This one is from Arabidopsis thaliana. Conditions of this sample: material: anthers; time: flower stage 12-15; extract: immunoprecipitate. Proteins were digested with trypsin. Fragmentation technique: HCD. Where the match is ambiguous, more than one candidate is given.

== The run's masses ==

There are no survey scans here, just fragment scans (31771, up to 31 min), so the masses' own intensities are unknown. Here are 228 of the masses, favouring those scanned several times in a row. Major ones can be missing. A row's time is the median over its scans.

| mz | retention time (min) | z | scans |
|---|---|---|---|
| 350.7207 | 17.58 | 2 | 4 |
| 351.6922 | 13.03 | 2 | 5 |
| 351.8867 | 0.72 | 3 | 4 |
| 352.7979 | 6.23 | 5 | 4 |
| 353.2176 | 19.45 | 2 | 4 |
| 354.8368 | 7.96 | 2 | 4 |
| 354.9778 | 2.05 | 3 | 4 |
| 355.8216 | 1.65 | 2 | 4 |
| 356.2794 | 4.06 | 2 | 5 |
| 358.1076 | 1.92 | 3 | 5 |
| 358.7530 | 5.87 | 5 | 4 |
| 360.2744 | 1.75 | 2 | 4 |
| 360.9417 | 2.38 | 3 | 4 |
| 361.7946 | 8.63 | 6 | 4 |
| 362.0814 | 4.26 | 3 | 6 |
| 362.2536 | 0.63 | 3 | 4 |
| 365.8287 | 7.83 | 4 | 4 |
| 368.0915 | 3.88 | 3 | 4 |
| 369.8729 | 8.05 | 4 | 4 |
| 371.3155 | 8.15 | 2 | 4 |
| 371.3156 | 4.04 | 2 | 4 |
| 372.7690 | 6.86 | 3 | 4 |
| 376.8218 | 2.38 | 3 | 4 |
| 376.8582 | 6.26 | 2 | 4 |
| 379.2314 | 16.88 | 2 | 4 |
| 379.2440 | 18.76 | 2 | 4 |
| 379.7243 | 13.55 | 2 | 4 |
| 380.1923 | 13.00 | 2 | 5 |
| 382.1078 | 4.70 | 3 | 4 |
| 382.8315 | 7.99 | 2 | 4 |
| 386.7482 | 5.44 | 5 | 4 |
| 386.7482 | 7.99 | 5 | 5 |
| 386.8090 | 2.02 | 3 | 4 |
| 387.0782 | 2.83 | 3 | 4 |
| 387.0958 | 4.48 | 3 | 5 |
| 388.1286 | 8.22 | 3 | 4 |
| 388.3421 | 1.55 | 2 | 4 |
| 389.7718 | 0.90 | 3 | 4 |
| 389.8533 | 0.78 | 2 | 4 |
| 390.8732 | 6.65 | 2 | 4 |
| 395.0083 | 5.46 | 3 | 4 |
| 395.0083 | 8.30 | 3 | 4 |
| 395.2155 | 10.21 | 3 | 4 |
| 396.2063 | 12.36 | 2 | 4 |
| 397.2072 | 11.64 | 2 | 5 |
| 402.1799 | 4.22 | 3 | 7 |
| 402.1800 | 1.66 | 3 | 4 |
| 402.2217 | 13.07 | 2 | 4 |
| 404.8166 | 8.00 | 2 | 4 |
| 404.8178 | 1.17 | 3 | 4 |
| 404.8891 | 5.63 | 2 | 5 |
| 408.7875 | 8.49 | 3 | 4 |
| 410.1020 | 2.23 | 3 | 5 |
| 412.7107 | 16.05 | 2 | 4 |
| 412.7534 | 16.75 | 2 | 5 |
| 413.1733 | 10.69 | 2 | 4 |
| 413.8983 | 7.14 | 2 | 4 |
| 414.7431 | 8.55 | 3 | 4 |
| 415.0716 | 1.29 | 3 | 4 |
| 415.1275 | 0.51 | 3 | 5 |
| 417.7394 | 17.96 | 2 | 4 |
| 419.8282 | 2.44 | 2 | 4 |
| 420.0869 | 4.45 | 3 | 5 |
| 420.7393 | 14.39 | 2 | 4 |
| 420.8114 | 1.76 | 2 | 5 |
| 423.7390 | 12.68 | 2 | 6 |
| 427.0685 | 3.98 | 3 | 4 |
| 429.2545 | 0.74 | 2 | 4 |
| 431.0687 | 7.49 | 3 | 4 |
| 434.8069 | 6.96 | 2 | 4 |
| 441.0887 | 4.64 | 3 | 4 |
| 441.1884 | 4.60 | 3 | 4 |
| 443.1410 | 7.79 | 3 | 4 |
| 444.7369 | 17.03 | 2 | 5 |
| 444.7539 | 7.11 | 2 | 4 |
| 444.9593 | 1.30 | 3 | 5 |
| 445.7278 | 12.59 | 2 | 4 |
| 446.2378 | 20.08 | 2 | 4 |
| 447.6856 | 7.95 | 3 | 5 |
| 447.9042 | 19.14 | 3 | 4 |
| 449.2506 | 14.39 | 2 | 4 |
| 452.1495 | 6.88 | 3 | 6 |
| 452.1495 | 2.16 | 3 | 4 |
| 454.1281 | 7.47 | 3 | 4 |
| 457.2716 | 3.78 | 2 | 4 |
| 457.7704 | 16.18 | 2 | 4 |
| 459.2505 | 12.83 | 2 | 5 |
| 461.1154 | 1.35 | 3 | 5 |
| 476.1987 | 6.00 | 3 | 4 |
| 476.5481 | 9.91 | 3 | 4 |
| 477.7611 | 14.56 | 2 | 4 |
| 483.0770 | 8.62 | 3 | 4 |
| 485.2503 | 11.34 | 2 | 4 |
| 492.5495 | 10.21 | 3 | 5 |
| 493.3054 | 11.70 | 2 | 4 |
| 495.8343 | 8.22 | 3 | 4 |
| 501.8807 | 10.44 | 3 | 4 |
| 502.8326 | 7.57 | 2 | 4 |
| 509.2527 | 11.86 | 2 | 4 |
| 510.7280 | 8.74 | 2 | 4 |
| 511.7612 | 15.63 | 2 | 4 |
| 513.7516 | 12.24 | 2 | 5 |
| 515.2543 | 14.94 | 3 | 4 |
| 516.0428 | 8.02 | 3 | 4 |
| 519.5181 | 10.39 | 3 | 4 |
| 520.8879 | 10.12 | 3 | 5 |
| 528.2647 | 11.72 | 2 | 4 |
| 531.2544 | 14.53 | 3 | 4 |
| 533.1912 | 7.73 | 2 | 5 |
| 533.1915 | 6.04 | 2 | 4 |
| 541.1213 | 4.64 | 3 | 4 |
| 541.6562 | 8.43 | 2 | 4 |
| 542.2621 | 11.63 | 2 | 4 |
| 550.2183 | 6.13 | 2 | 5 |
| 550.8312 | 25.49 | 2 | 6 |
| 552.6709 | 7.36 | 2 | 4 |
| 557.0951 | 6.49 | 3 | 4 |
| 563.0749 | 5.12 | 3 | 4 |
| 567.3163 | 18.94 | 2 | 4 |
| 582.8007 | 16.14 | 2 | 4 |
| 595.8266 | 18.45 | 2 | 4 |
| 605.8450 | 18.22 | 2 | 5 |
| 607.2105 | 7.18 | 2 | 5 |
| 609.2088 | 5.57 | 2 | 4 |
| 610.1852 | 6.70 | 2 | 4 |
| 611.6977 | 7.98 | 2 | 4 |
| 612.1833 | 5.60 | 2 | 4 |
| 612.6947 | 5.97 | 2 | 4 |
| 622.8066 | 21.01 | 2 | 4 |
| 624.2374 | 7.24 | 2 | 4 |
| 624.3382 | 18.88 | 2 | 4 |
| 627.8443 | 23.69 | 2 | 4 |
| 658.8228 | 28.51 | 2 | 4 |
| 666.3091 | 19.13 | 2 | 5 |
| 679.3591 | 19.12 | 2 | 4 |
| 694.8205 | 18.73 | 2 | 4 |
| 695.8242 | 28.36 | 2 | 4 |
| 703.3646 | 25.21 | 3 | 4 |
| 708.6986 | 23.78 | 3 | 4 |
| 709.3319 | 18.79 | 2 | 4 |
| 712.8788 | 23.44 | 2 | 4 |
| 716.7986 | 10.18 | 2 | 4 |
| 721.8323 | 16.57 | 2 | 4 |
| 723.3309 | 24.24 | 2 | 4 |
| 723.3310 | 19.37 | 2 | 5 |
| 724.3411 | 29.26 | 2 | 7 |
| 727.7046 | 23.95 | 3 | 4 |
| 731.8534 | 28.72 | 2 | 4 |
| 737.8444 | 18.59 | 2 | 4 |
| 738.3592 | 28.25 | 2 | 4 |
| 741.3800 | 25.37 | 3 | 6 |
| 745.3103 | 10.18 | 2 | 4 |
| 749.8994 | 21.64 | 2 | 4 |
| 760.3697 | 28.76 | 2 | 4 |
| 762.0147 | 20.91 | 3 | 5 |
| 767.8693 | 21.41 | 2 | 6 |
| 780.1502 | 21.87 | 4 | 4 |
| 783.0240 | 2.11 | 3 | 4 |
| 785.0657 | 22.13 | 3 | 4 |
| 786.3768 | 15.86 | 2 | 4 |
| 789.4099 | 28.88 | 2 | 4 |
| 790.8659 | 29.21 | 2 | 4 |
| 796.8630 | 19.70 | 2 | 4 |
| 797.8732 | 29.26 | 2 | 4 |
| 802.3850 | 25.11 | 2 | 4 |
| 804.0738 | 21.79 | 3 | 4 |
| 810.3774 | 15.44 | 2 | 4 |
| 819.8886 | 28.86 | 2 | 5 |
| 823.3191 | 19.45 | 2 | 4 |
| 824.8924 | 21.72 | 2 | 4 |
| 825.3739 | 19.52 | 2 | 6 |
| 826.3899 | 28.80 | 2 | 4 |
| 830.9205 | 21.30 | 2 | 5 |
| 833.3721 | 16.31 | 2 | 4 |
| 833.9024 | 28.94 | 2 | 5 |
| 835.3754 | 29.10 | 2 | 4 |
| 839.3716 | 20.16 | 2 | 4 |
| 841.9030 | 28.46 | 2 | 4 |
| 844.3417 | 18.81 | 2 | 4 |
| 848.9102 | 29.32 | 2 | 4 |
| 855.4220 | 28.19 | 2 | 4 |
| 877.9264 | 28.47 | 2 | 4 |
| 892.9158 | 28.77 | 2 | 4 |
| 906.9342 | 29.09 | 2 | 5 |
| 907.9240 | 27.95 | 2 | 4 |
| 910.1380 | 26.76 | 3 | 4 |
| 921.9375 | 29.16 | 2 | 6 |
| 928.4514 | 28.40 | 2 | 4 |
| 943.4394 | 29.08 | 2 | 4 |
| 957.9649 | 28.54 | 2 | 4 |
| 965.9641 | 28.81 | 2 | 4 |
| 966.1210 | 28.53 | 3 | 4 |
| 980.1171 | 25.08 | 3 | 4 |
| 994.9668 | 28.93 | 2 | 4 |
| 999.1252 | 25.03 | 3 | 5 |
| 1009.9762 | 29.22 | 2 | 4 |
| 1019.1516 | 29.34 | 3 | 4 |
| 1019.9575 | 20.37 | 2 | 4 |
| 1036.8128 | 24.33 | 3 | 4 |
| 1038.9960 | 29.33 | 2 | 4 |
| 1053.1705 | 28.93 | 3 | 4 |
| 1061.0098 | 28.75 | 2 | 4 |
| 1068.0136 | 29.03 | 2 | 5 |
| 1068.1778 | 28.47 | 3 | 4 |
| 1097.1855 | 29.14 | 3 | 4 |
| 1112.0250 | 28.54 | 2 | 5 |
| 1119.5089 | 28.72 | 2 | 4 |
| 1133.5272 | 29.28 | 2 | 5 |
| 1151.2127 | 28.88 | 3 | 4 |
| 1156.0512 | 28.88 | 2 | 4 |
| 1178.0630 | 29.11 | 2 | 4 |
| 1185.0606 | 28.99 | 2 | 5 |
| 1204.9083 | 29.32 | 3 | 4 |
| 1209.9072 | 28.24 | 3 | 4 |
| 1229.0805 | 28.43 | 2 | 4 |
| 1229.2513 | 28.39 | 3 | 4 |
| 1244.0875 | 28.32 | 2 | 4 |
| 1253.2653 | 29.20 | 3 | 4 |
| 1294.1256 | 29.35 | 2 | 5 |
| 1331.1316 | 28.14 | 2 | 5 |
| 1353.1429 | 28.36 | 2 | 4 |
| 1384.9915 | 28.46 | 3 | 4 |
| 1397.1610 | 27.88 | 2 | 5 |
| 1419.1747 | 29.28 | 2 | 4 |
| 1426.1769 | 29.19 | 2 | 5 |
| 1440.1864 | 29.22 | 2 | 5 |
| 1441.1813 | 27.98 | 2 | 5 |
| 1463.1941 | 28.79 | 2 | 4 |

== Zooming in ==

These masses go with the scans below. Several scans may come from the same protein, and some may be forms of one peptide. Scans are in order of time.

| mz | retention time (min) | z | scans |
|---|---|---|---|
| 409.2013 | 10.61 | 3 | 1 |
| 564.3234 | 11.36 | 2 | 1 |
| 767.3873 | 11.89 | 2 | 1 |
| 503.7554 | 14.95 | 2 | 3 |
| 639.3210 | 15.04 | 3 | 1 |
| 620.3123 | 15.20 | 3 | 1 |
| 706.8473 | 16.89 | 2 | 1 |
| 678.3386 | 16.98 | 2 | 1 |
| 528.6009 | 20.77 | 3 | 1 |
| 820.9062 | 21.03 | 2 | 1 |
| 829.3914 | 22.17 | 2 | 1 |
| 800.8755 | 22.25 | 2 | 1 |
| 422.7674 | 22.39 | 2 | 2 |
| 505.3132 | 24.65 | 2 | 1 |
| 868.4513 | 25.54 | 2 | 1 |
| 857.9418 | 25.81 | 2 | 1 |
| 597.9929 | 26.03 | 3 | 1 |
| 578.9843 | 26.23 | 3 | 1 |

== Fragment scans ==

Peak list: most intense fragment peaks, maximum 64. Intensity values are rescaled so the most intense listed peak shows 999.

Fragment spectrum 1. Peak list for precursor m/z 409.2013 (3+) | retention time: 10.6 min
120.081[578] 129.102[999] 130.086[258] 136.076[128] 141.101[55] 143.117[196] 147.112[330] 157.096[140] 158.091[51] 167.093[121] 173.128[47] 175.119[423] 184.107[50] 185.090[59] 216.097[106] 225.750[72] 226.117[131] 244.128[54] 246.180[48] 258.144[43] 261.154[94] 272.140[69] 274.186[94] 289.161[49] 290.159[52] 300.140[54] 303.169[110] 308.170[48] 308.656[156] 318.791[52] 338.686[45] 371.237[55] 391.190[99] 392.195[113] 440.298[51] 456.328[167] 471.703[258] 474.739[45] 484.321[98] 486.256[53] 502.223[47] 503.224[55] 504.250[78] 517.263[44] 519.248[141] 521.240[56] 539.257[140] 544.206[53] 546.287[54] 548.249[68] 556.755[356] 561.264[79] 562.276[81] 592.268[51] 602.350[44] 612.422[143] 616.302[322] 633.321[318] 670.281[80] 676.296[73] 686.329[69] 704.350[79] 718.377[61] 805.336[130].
Peptide: LGIHED(cam)SQNR
Estimated confidence: likely
From: Heat shock protein 90-3 (HSP90-3, P51818) (or a close relative), if the peptide is right
Marked peaks:
143.117 → a2
158.091 → y1-NH3
175.119 → y1
289.161 → y2
308.170 → int. GIH
471.703 → y7^2
504.250 → y4
556.755 → y9^2
676.296 → y5
805.336 → y6

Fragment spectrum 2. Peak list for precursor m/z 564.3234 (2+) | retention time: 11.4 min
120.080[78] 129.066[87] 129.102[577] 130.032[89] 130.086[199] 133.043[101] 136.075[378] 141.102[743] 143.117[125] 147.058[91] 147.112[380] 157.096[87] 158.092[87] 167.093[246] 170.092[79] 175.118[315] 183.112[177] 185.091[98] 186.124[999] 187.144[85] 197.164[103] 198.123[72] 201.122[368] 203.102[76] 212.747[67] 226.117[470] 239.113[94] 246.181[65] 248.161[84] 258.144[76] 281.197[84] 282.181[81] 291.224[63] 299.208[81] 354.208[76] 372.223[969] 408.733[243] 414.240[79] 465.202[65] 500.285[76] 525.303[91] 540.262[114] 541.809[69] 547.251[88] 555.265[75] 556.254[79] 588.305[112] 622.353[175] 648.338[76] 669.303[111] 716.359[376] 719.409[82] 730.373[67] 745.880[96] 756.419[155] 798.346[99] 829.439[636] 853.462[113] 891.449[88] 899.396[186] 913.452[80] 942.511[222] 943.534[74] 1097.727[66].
Peptide: (cam)-KLIGATDPQK
Estimated confidence: likely
Next best: K(cam)LIGATDPQK [unlikely]
From: Nucleoside diphosphate kinase III, chloroplastic/mitochondrial (NDPK3, O49203) (or a close relative)
Marked peaks (best match):
129.102 → y1-H2O
130.086 → y1-NH3
147.112 → y1
186.124 → b1
258.144 → y2-NH3
281.197 → b2-H2O
282.181 → b2-NH3
299.208 → b2
372.223 → y3
588.305 → y5
716.359 → y7
756.419 → b7
829.439 → y8
853.462 → b8
942.511 → y9

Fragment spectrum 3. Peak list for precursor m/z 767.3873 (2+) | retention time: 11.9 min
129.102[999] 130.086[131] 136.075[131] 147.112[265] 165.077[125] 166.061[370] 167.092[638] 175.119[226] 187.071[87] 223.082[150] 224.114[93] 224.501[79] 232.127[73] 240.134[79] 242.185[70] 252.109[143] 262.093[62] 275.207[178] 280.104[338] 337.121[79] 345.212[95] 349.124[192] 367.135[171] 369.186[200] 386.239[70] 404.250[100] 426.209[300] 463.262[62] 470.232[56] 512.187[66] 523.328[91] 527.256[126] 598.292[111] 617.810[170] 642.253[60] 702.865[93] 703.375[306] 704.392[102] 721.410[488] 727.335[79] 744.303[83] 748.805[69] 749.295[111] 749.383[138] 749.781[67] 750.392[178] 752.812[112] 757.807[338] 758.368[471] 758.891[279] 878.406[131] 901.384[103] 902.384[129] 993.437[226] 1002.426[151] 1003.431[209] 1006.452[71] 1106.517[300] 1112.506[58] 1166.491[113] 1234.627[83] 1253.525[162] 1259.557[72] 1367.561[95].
Peptide: EGLKLDETEDEKK
Estimated confidence: confident
From: Heat shock protein 90-3 (HSP90-3, P51818) (or a close relative)
Marked peaks:
129.102 → y1-H2O
130.086 → y1-NH3
147.112 → y1
187.071 → b2
275.207 → y2
386.239 → y3-H2O
404.250 → y3
523.328 → b5-H2O
617.810 → y10^2
702.865 → y12^2
878.406 → y7
993.437 → y8
1106.517 → y9
1112.506 → b10-H2O
1259.557 → b11

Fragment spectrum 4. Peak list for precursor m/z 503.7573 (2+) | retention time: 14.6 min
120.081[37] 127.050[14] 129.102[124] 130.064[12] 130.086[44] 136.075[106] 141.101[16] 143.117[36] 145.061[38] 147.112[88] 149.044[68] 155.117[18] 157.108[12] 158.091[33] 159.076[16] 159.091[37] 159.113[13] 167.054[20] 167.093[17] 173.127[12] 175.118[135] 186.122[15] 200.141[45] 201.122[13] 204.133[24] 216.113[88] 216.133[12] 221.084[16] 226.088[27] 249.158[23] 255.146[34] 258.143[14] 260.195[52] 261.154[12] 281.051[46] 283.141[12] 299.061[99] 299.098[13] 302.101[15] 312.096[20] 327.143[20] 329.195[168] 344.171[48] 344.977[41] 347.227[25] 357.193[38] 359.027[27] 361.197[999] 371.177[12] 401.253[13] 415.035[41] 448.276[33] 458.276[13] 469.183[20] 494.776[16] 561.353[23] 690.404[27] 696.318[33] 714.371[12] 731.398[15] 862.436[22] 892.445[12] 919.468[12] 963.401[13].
Peptide: SGD(cam)ELTSLK
Estimated confidence: possible
From: Heat shock protein 90-3 (HSP90-3, P51818) (or a close relative), if the peptide is right
Marked peaks:
127.050 → b2-H2O
129.102 → y1-H2O
130.086 → y1-NH3
145.061 → b2
147.112 → y1
260.195 → y2
299.098 → b3-H2O
347.227 → y3
448.276 → y4
561.353 → y5
690.404 → y6
862.436 → y7
919.468 → y8

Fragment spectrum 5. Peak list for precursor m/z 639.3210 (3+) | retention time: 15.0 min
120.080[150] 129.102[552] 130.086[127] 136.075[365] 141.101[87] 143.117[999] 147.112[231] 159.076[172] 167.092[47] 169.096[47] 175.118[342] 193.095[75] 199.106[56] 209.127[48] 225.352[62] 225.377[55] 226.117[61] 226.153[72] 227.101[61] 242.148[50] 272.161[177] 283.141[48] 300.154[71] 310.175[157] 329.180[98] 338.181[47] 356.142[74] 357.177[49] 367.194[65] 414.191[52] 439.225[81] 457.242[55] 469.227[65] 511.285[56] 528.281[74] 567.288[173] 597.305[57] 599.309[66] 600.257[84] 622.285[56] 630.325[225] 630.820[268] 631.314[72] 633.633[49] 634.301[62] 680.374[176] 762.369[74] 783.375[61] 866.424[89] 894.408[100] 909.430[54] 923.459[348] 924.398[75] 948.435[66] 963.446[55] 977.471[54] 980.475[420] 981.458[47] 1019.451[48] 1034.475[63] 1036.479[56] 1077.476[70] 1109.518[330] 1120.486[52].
Peptide: KPEEINKEE(cam)YAAFYK
Estimated confidence: likely
Next best: KPEEINKE(cam)EYAAFYK [unlikely]
From: Heat shock protein 90-3 (HSP90-3, P51818) (or a close relative), if the peptide is right
Marked peaks (best match):
120.080 → imm. F
129.102 → y1-H2O
130.086 → y1-NH3
136.075 → imm. Y
147.112 → y1
169.096 → b3-H2O^2
209.127 → b2-NH3
226.153 → b2
310.175 → y2
356.142 → int. PEE
357.177 → int. EIN
457.242 → y3
469.227 → int. PEEI
528.281 → y4
599.309 → y5
633.633 → precursor-NH3^3
762.369 → y6
894.408 → y14^2
948.435 → y7
1077.476 → y8

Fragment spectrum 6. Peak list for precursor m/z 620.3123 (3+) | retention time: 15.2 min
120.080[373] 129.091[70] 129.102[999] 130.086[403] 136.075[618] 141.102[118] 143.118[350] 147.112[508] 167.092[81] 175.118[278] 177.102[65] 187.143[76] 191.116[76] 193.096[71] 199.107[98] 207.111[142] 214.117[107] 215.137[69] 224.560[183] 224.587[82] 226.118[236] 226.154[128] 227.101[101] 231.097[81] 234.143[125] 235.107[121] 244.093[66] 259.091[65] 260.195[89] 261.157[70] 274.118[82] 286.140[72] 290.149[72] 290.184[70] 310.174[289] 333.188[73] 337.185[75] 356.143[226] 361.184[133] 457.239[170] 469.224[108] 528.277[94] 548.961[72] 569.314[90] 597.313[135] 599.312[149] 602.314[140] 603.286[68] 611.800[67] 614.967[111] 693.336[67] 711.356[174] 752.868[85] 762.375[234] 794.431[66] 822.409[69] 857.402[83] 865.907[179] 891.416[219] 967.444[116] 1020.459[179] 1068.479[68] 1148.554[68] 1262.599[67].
Peptide: KPEEINKEEYAAFYK
Estimated confidence: confident
From: Heat shock protein 90-3 (HSP90-3, P51818) (or a close relative)
Marked peaks:
120.080 → imm. F
129.102 → y1-H2O
130.086 → y1-NH3
136.075 → imm. Y
147.112 → y1
199.107 → int. PE-CO
207.111 → int. YA-CO
226.154 → b2
227.101 → int. PE
231.097 → int. EE-CO
235.107 → int. YA
259.091 → int. EE
290.149 → int. AAF
310.174 → y2
337.185 → b3-H2O
356.143 → int. PEE
457.239 → y3
469.224 → int. PEEI
528.277 → y4
597.313 → b5
599.312 → y5
693.336 → b12-NH3^2
711.356 → b6
752.868 → y12^2
762.375 → y6
857.402 → y14-NH3^2
865.907 → y14^2
891.416 → y7
1020.459 → y8
1148.554 → y9
1262.599 → y10

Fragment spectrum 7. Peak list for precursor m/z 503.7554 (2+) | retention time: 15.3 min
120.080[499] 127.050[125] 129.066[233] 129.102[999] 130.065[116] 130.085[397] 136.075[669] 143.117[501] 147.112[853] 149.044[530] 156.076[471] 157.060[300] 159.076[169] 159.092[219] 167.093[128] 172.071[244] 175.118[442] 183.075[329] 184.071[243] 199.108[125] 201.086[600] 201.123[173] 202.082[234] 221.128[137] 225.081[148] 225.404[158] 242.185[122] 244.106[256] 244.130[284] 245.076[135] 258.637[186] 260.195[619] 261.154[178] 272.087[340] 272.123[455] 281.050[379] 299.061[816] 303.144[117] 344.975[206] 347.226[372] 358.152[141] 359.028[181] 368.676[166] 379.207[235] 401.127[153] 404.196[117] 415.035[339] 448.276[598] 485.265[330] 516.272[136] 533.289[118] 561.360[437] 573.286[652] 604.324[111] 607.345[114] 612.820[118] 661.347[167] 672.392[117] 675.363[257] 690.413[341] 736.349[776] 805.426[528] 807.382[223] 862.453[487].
Peptide: (cam)-SGDELTSLK
Estimated confidence: probable
From: Heat shock protein 90-3 (HSP90-3, P51818) (or a close relative)
Marked peaks:
129.102 → y1-H2O
130.085 → y1-NH3
147.112 → y1
184.071 → b2-H2O
202.082 → b2
242.185 → y2-H2O
260.195 → y2
347.226 → y3
448.276 → y4
561.360 → y5
672.392 → y6-H2O
690.413 → y6
805.426 → y7
862.453 → y8

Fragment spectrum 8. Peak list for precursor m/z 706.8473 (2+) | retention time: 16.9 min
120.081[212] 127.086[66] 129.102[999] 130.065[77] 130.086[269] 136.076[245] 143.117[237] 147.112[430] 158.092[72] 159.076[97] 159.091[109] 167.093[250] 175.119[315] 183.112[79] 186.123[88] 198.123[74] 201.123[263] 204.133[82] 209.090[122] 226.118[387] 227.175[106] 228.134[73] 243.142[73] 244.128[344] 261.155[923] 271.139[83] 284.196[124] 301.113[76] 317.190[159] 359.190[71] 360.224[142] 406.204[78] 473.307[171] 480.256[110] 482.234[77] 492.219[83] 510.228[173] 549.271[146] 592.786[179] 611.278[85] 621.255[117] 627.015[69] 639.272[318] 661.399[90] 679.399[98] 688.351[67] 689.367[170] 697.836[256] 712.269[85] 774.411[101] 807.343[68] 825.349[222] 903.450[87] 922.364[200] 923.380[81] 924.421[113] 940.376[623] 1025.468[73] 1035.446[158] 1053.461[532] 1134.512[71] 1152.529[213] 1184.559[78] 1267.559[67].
Peptide: EVSH(cam)EWDLVNK
Estimated confidence: likely
From: Heat shock protein 90-3 (HSP90-3, P51818) (or a close relative), if the peptide is right
Marked peaks:
129.102 → y1-H2O
130.086 → y1-NH3
147.112 → y1
159.091 → imm. W
201.123 → a2
244.128 → y2-NH3
261.155 → y2
360.224 → y3
473.307 → y4
482.234 → a4
492.219 → b4-H2O
510.228 → b4
549.271 → y8^2
592.786 → y9^2
611.278 → a5
621.255 → b5-H2O
639.272 → b5
697.836 → precursor-H2O^2
774.411 → y6
807.343 → b6-H2O
825.349 → b6
903.450 → y7
922.364 → b7-H2O
940.376 → b7
1025.468 → a8
1035.446 → b8-H2O
1053.461 → b8
1134.512 → b9-H2O
1152.529 → b9
1184.559 → y9

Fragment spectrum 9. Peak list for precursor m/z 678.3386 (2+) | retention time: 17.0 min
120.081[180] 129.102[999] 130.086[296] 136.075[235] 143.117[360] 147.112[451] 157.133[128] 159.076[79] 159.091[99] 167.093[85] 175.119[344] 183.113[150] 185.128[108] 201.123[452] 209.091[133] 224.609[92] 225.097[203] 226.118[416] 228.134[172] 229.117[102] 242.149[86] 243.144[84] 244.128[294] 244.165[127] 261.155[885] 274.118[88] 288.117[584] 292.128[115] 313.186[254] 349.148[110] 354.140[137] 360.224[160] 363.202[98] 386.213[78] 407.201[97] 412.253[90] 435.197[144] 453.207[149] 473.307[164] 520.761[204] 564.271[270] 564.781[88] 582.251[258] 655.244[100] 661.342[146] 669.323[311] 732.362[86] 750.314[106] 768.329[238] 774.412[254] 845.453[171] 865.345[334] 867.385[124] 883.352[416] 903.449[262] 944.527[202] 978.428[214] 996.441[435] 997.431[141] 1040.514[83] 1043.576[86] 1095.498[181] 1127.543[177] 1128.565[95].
Peptide: EVSHEWDLVNK
Estimated confidence: probable
From: Heat shock protein 90-3 (HSP90-3, P51818) (or a close relative)
Marked peaks:
129.102 → y1-H2O
130.086 → y1-NH3
147.112 → y1
159.091 → imm. W
201.123 → a2
225.097 → int. SH
229.117 → b2
243.144 → y2-H2O
244.128 → y2-NH3
261.155 → y2
354.140 → int. SHE
360.224 → y3
435.197 → b4-H2O
453.207 → b4
473.307 → y4
520.761 → y8^2
564.271 → y9^2
582.251 → b5
669.323 → precursor-H2O^2
750.314 → b6-H2O
768.329 → b6
774.412 → y6
865.345 → b7-H2O
883.352 → b7
903.449 → y7
978.428 → b8-H2O
996.441 → b8
1040.514 → y8
1095.498 → b9
1127.543 → y9

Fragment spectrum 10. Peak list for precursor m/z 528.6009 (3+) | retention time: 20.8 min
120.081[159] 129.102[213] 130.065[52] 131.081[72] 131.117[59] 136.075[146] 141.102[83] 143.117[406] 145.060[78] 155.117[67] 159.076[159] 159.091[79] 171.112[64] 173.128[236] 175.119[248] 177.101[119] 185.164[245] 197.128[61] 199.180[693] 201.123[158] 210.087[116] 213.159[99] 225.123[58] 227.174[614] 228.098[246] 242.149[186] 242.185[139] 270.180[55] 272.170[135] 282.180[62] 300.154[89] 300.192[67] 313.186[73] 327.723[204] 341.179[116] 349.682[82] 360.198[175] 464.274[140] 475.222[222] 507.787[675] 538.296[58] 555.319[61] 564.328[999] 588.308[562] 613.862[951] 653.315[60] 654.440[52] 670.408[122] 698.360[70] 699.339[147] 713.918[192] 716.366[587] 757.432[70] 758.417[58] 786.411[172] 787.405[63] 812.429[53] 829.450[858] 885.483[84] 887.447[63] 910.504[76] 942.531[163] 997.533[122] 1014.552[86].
Peptide: SGDELTSLKDYVTR
Estimated confidence: probable
From: Heat shock protein 90-3 (HSP90-3, P51818) (or a close relative)
Marked peaks:
136.075 → imm. Y
145.060 → b2
175.119 → y1
538.296 → y4
653.315 → y5

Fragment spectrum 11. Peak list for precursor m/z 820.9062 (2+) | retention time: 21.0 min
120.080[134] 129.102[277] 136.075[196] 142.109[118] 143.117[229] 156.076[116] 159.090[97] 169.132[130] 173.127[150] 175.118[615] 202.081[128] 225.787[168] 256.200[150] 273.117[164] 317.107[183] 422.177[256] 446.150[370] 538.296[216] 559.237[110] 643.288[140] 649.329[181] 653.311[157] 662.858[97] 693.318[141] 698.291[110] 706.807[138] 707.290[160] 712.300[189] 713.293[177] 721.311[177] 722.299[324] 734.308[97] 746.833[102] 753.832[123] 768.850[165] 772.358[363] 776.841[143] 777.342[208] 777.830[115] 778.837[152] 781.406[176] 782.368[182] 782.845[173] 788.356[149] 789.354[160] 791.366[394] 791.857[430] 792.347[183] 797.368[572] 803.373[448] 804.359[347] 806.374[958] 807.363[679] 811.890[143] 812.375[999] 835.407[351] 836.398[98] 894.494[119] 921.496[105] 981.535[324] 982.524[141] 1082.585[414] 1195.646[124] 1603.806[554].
Relative to scan 10, the neutral mass is about 57.02 Da heavier. Shared peaks include that scan's y1 and y4. Shifted by that mass: that scan's b2 to 202.081.
Peptide: (cam)-SGDELTSLKDYVTR
Estimated confidence: possible
Next best: SGD(cam)ELTSLKDYVTR [unlikely]
From: Heat shock protein 90-3 (HSP90-3, P51818) (or a close relative), if the peptide is right
Marked peaks (best match):
136.075 → imm. Y
175.118 → y1
202.081 → b2
317.107 → b3
446.150 → b4
538.296 → y4
559.237 → b5
662.858 → y11^2
781.406 → y6
811.890 → precursor-H2O^2
894.494 → y7
981.535 → y8
1082.585 → y9
1195.646 → y10

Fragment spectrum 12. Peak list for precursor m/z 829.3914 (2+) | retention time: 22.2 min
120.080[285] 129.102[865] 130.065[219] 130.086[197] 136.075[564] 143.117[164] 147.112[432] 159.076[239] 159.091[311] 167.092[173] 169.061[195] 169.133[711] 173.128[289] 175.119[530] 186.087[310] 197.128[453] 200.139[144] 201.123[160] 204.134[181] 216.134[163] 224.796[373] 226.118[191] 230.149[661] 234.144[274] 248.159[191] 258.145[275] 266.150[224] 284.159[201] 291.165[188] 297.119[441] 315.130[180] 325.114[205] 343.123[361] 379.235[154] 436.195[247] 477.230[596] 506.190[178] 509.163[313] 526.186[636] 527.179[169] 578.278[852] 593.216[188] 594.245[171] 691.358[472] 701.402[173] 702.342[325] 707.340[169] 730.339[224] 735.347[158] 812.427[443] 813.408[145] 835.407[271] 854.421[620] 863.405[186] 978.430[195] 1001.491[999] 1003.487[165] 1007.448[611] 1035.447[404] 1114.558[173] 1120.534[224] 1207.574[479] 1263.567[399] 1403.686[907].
Peptide: EGQNDIFYITGE(cam)SK
Estimated confidence: likely
From: Heat shock protein 90-3 (HSP90-3, P51818) (or a close relative), if the peptide is right
Marked peaks:
120.080 → imm. F
129.102 → y1-H2O
130.086 → y1-NH3
136.075 → imm. Y
147.112 → y1
159.076 → a2
169.061 → b2-H2O
216.134 → y2-H2O
234.144 → y2
297.119 → b3-H2O
315.130 → b3
477.230 → y4
526.186 → b5-H2O
527.179 → b5-NH3
578.278 → y5
691.358 → y6
854.421 → y7
1001.491 → y8
1114.558 → y9

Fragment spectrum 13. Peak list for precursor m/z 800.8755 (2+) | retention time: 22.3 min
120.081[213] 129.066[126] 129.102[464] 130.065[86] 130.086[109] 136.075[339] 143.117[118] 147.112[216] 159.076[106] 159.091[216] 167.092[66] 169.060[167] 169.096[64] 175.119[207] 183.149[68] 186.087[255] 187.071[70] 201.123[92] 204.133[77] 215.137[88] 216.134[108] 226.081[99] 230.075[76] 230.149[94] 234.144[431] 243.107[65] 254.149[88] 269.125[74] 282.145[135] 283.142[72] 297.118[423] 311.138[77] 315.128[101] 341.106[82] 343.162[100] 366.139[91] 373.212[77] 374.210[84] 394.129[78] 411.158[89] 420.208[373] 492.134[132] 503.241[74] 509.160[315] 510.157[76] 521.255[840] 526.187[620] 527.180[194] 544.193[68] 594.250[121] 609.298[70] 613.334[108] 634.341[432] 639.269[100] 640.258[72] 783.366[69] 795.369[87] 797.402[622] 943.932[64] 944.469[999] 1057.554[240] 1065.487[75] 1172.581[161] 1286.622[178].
Peptide: EGQNDIFYITGESK
Estimated confidence: confident
From: Heat shock protein 90-3 (HSP90-3, P51818) (or a close relative)
Marked peaks:
120.081 → imm. F
129.102 → y1-H2O
130.086 → y1-NH3
136.075 → imm. Y
147.112 → y1
159.076 → a2
169.060 → b2-H2O
186.087 → int. GQ
187.071 → b2
215.137 → int. IT
216.134 → y2-H2O
230.075 → int. ND
234.144 → y2
243.107 → int. QN
283.142 → int. FY-CO
297.118 → b3-H2O
311.138 → int. FY
315.128 → b3
343.162 → int. NDI
411.158 → b4-H2O
420.208 → y4
503.241 → y5-H2O
521.255 → y5
526.187 → b5-H2O
544.193 → b5
634.341 → y6
639.269 → b6-H2O
640.258 → b6-NH3
797.402 → y7
944.469 → y8
1057.554 → y9
1172.581 → y10
1286.622 → y11

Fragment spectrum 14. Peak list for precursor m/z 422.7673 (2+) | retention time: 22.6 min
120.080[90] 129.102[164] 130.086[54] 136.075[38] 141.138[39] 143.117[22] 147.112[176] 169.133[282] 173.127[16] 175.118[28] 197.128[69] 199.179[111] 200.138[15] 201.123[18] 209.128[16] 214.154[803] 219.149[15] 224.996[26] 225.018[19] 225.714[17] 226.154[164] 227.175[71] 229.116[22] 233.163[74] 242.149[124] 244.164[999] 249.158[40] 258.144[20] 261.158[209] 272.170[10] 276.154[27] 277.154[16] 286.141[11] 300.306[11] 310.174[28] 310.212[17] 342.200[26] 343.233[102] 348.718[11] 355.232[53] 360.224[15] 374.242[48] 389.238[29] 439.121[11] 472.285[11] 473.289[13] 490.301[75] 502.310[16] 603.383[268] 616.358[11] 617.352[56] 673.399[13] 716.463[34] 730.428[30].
Peptide: (cam)-AILFVPK
Estimated confidence: probable
From: Heat shock protein 90-3 (HSP90-3, P51818) (or a close relative)
Marked peaks:
120.080 → imm. F
129.102 → y1-H2O
130.086 → y1-NH3
147.112 → y1
169.133 → int. VP-CO
197.128 → int. VP
199.179 → int. IL-CO
214.154 → a2
226.154 → y2-H2O
227.175 → int. IL
233.163 → int. LF-CO
242.149 → b2
244.164 → y2
261.158 → int. LF
343.233 → y3
355.232 → b3
360.224 → int. LFV
374.242 → int. ILF
490.301 → y4
603.383 → y5
716.463 → y6

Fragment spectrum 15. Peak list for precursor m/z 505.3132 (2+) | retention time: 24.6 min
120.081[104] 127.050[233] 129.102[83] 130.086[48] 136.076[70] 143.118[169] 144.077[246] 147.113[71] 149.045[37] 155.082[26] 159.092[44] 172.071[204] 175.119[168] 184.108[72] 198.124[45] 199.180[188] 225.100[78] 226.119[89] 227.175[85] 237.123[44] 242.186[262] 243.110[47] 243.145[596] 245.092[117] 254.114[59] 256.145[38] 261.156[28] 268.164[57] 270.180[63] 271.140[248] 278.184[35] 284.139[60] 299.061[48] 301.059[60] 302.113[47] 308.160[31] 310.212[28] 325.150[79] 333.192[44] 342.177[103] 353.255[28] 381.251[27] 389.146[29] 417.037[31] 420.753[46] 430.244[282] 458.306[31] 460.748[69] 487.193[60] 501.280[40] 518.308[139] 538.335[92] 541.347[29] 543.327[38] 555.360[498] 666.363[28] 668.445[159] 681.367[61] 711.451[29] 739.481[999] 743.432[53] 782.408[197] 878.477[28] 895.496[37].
Peptide: (cam)-NVALPGLIR
Estimated confidence: likely
From: Outer envelope pore protein 16-3, chloroplastic/mitochondrial (OEP163, O48528), if the peptide is right
Marked peaks:
144.077 → a1
155.082 → int. PG
172.071 → b1
175.119 → y1
199.180 → int. LI-CO
227.175 → int. LI
243.145 → a2
254.114 → b2-NH3
268.164 → int. LPG
271.140 → b2
278.184 → y5^2
325.150 → b3-NH3
342.177 → b3
381.251 → int. VALP
458.306 → y4
538.335 → y5-NH3
555.360 → y5
668.445 → y6
739.481 → y7

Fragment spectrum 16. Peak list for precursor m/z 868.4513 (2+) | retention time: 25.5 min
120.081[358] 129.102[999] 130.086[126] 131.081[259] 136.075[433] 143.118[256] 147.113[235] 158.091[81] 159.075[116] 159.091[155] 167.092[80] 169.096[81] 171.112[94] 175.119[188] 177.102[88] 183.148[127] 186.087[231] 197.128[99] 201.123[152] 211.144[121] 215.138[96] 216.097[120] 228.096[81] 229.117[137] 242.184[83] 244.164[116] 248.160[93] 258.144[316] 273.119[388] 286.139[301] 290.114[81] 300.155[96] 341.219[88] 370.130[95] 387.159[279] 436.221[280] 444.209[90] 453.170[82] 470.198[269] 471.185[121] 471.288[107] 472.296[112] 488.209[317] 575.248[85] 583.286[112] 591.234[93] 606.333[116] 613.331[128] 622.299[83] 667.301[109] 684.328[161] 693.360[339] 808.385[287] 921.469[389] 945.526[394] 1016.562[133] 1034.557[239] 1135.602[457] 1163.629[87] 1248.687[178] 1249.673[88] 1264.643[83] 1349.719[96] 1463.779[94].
Peptide: (cam)-TNNTLTIIDSGIGMTK
Estimated confidence: likely
From: Heat shock protein 90-3 (HSP90-3, P51818) (or a close relative), if the peptide is right
Marked peaks:
129.102 → y1-H2O
130.086 → y1-NH3
131.081 → a1
143.118 → int. GI-CO
147.113 → y1
159.075 → b1
171.112 → int. GI
197.128 → int. TL-H2O
201.123 → int. ID-CO
215.138 → int. TL
216.097 → int. NT
229.117 → int. ID
248.160 → y2
258.144 → int. SGI
273.119 → b2
290.114 → int. GMT
387.159 → b3
436.221 → y4
470.198 → b4-H2O
471.185 → b4-NH3
488.209 → b4
583.286 → b5-H2O
606.333 → y6
684.328 → b6-H2O
693.360 → y7
808.385 → y8
921.469 → y9
1034.557 → y10
1135.602 → y11
1248.687 → y12
1463.779 → y14

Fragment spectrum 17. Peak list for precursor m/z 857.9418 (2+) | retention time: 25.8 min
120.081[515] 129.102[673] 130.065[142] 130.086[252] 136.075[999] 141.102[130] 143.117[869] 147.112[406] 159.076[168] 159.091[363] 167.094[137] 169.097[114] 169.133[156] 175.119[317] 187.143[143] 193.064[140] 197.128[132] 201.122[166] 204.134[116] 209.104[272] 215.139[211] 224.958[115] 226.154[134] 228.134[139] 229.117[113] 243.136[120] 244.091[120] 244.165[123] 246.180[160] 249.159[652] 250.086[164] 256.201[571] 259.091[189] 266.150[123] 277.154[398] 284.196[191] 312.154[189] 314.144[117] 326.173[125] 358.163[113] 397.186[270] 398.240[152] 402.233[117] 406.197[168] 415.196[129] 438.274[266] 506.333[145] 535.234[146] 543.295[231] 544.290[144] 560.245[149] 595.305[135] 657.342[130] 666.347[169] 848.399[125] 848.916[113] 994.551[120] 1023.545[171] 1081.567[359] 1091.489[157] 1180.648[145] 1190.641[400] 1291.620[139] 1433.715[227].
Peptide: YLEEVSSC(pam)NIFIVK
Estimated confidence: likely
From: Branched-chain-amino-acid aminotransferase 3, chloroplastic (BCAT3, Q9M401) (or a close relative), if the peptide is right
Marked peaks:
120.081 → imm. F
129.102 → y1-H2O
130.086 → y1-NH3
136.075 → imm. Y
147.112 → y1
246.180 → y2
249.159 → a2
277.154 → b2
406.197 → b3
506.333 → y4
535.234 → b4
1081.567 → y9
1180.648 → y10

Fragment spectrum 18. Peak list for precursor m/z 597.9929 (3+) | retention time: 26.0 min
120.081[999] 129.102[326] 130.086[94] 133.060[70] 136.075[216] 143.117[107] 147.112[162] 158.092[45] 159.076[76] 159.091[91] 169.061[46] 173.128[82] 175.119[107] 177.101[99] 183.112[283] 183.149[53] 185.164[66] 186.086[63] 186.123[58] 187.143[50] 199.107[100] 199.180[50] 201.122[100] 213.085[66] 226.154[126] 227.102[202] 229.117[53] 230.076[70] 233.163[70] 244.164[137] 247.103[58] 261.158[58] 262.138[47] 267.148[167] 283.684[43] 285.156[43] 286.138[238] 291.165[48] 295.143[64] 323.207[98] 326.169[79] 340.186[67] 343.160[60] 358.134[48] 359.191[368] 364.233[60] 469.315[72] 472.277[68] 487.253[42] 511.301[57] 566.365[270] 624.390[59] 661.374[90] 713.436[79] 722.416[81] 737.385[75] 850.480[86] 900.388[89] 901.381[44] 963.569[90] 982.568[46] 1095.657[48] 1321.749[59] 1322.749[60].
Peptide: (cam)-LDGQPELFIHIIPDK
Estimated confidence: possible
Next best: LD(cam)GQPELFIHIIPDK [unlikely]
From: Heat shock protein 90-3 (HSP90-3, P51818) (or a close relative), if the peptide is right
Marked peaks (best match):
120.081 → imm. F
129.102 → y1-H2O
130.086 → y1-NH3
143.117 → a1
147.112 → y1
262.138 → y2
286.138 → b2
326.169 → int. IPD
340.186 → int. PEL
343.160 → b3
359.191 → y3
364.233 → int. IHI
472.277 → y4
487.253 → int. PELF
511.301 → int. LFIH
661.374 → y11^2
722.416 → y6
982.568 → y8
1095.657 → y9
1321.749 → y11
1322.749 → y11 isotope

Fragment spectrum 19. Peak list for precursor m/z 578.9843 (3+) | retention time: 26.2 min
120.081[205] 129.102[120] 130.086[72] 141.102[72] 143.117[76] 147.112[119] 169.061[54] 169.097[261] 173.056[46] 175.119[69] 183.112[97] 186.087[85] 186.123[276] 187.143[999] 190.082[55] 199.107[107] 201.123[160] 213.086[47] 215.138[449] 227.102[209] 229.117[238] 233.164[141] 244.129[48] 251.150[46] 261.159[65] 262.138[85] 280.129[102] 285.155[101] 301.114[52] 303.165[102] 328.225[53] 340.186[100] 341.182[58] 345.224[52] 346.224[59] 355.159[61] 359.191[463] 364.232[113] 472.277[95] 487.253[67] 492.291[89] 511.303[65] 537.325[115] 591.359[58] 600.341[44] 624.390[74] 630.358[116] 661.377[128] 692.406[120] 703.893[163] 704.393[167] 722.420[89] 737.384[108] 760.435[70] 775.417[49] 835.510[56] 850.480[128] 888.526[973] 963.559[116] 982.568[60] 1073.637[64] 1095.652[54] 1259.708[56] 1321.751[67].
Peptide: LDGQPELFIHIIPDK
Estimated confidence: confident
From: Heat shock protein 90-3 (HSP90-3, P51818) (or a close relative)
Marked peaks:
120.081 → imm. F
129.102 → y1-H2O
130.086 → y1-NH3
147.112 → y1
201.123 → a2
229.117 → b2
244.129 → y2-H2O
262.138 → y2
301.114 → int. DGQ
340.186 → int. PEL
341.182 → y3-H2O
355.159 → int. QPE
359.191 → y3
364.232 → int. IHI
472.277 → y4
487.253 → int. PELF
511.303 → int. LFIH
600.341 → int. PELFI
661.377 → y11^2
722.420 → y6
982.568 → y8
1095.652 → y9
1321.751 → y11

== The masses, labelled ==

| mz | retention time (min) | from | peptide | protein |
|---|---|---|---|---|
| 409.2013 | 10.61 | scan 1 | LGIHED(cam)SQNR (uncertain) | HSP90-3 (or a close relative), if the peptide is right |
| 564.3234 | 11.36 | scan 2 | (cam)-KLIGATDPQK (site uncertain) | NDPK3 (or a close relative) |
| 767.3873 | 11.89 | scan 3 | EGLKLDETEDEKK | HSP90-3 (or a close relative) |
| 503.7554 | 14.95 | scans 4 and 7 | (cam)-SGDELTSLK | HSP90-3 (or a close relative) |
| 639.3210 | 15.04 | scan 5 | KPEEINKEE(cam)YAAFYK (uncertain) | HSP90-3 (or a close relative), if the peptide is right |
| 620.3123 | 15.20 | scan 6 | KPEEINKEEYAAFYK | HSP90-3 (or a close relative) |
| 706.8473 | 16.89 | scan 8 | EVSH(cam)EWDLVNK (uncertain) | HSP90-3 (or a close relative), if the peptide is right |
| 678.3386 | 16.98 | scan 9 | EVSHEWDLVNK | HSP90-3 (or a close relative) |
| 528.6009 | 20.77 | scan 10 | SGDELTSLKDYVTR | HSP90-3 (or a close relative) |
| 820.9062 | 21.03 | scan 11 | (cam)-SGDELTSLKDYVTR (uncertain) | HSP90-3 (or a close relative), if the peptide is right |
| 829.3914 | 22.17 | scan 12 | EGQNDIFYITGE(cam)SK (uncertain) | HSP90-3 (or a close relative), if the peptide is right |
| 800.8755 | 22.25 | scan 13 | EGQNDIFYITGESK | HSP90-3 (or a close relative) |
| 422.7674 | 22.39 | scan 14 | (cam)-AILFVPK | HSP90-3 (or a close relative) |
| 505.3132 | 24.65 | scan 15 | (cam)-NVALPGLIR (uncertain) | OEP163, if the peptide is right |
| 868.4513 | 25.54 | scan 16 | (cam)-TNNTLTIIDSGIGMTK (uncertain) | HSP90-3 (or a close relative), if the peptide is right |
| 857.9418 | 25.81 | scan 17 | YLEEVSSC(pam)NIFIVK (uncertain) | BCAT3 (or a close relative), if the peptide is right |
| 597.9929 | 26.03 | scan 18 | (cam)-LDGQPELFIHIIPDK (only a guess) | HSP90-3 (or a close relative), if the peptide is right |
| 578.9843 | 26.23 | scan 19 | LDGQPELFIHIIPDK | HSP90-3 (or a close relative) |

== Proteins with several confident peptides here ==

- Scans 3, 6, 7, 9, 10, 13, 14 and 19: 8 peptides of Heat shock protein 90-3 (HSP90-3, P51818). These scans cover residues 57-71, 253-263, 271-285, 310-316, 441-454, 457-470 and 518-530 of its 699 residues. Each could also come from a close relative. Scans 1, 4, 5, 8, 11, 12, 16 and 18 may belong here too.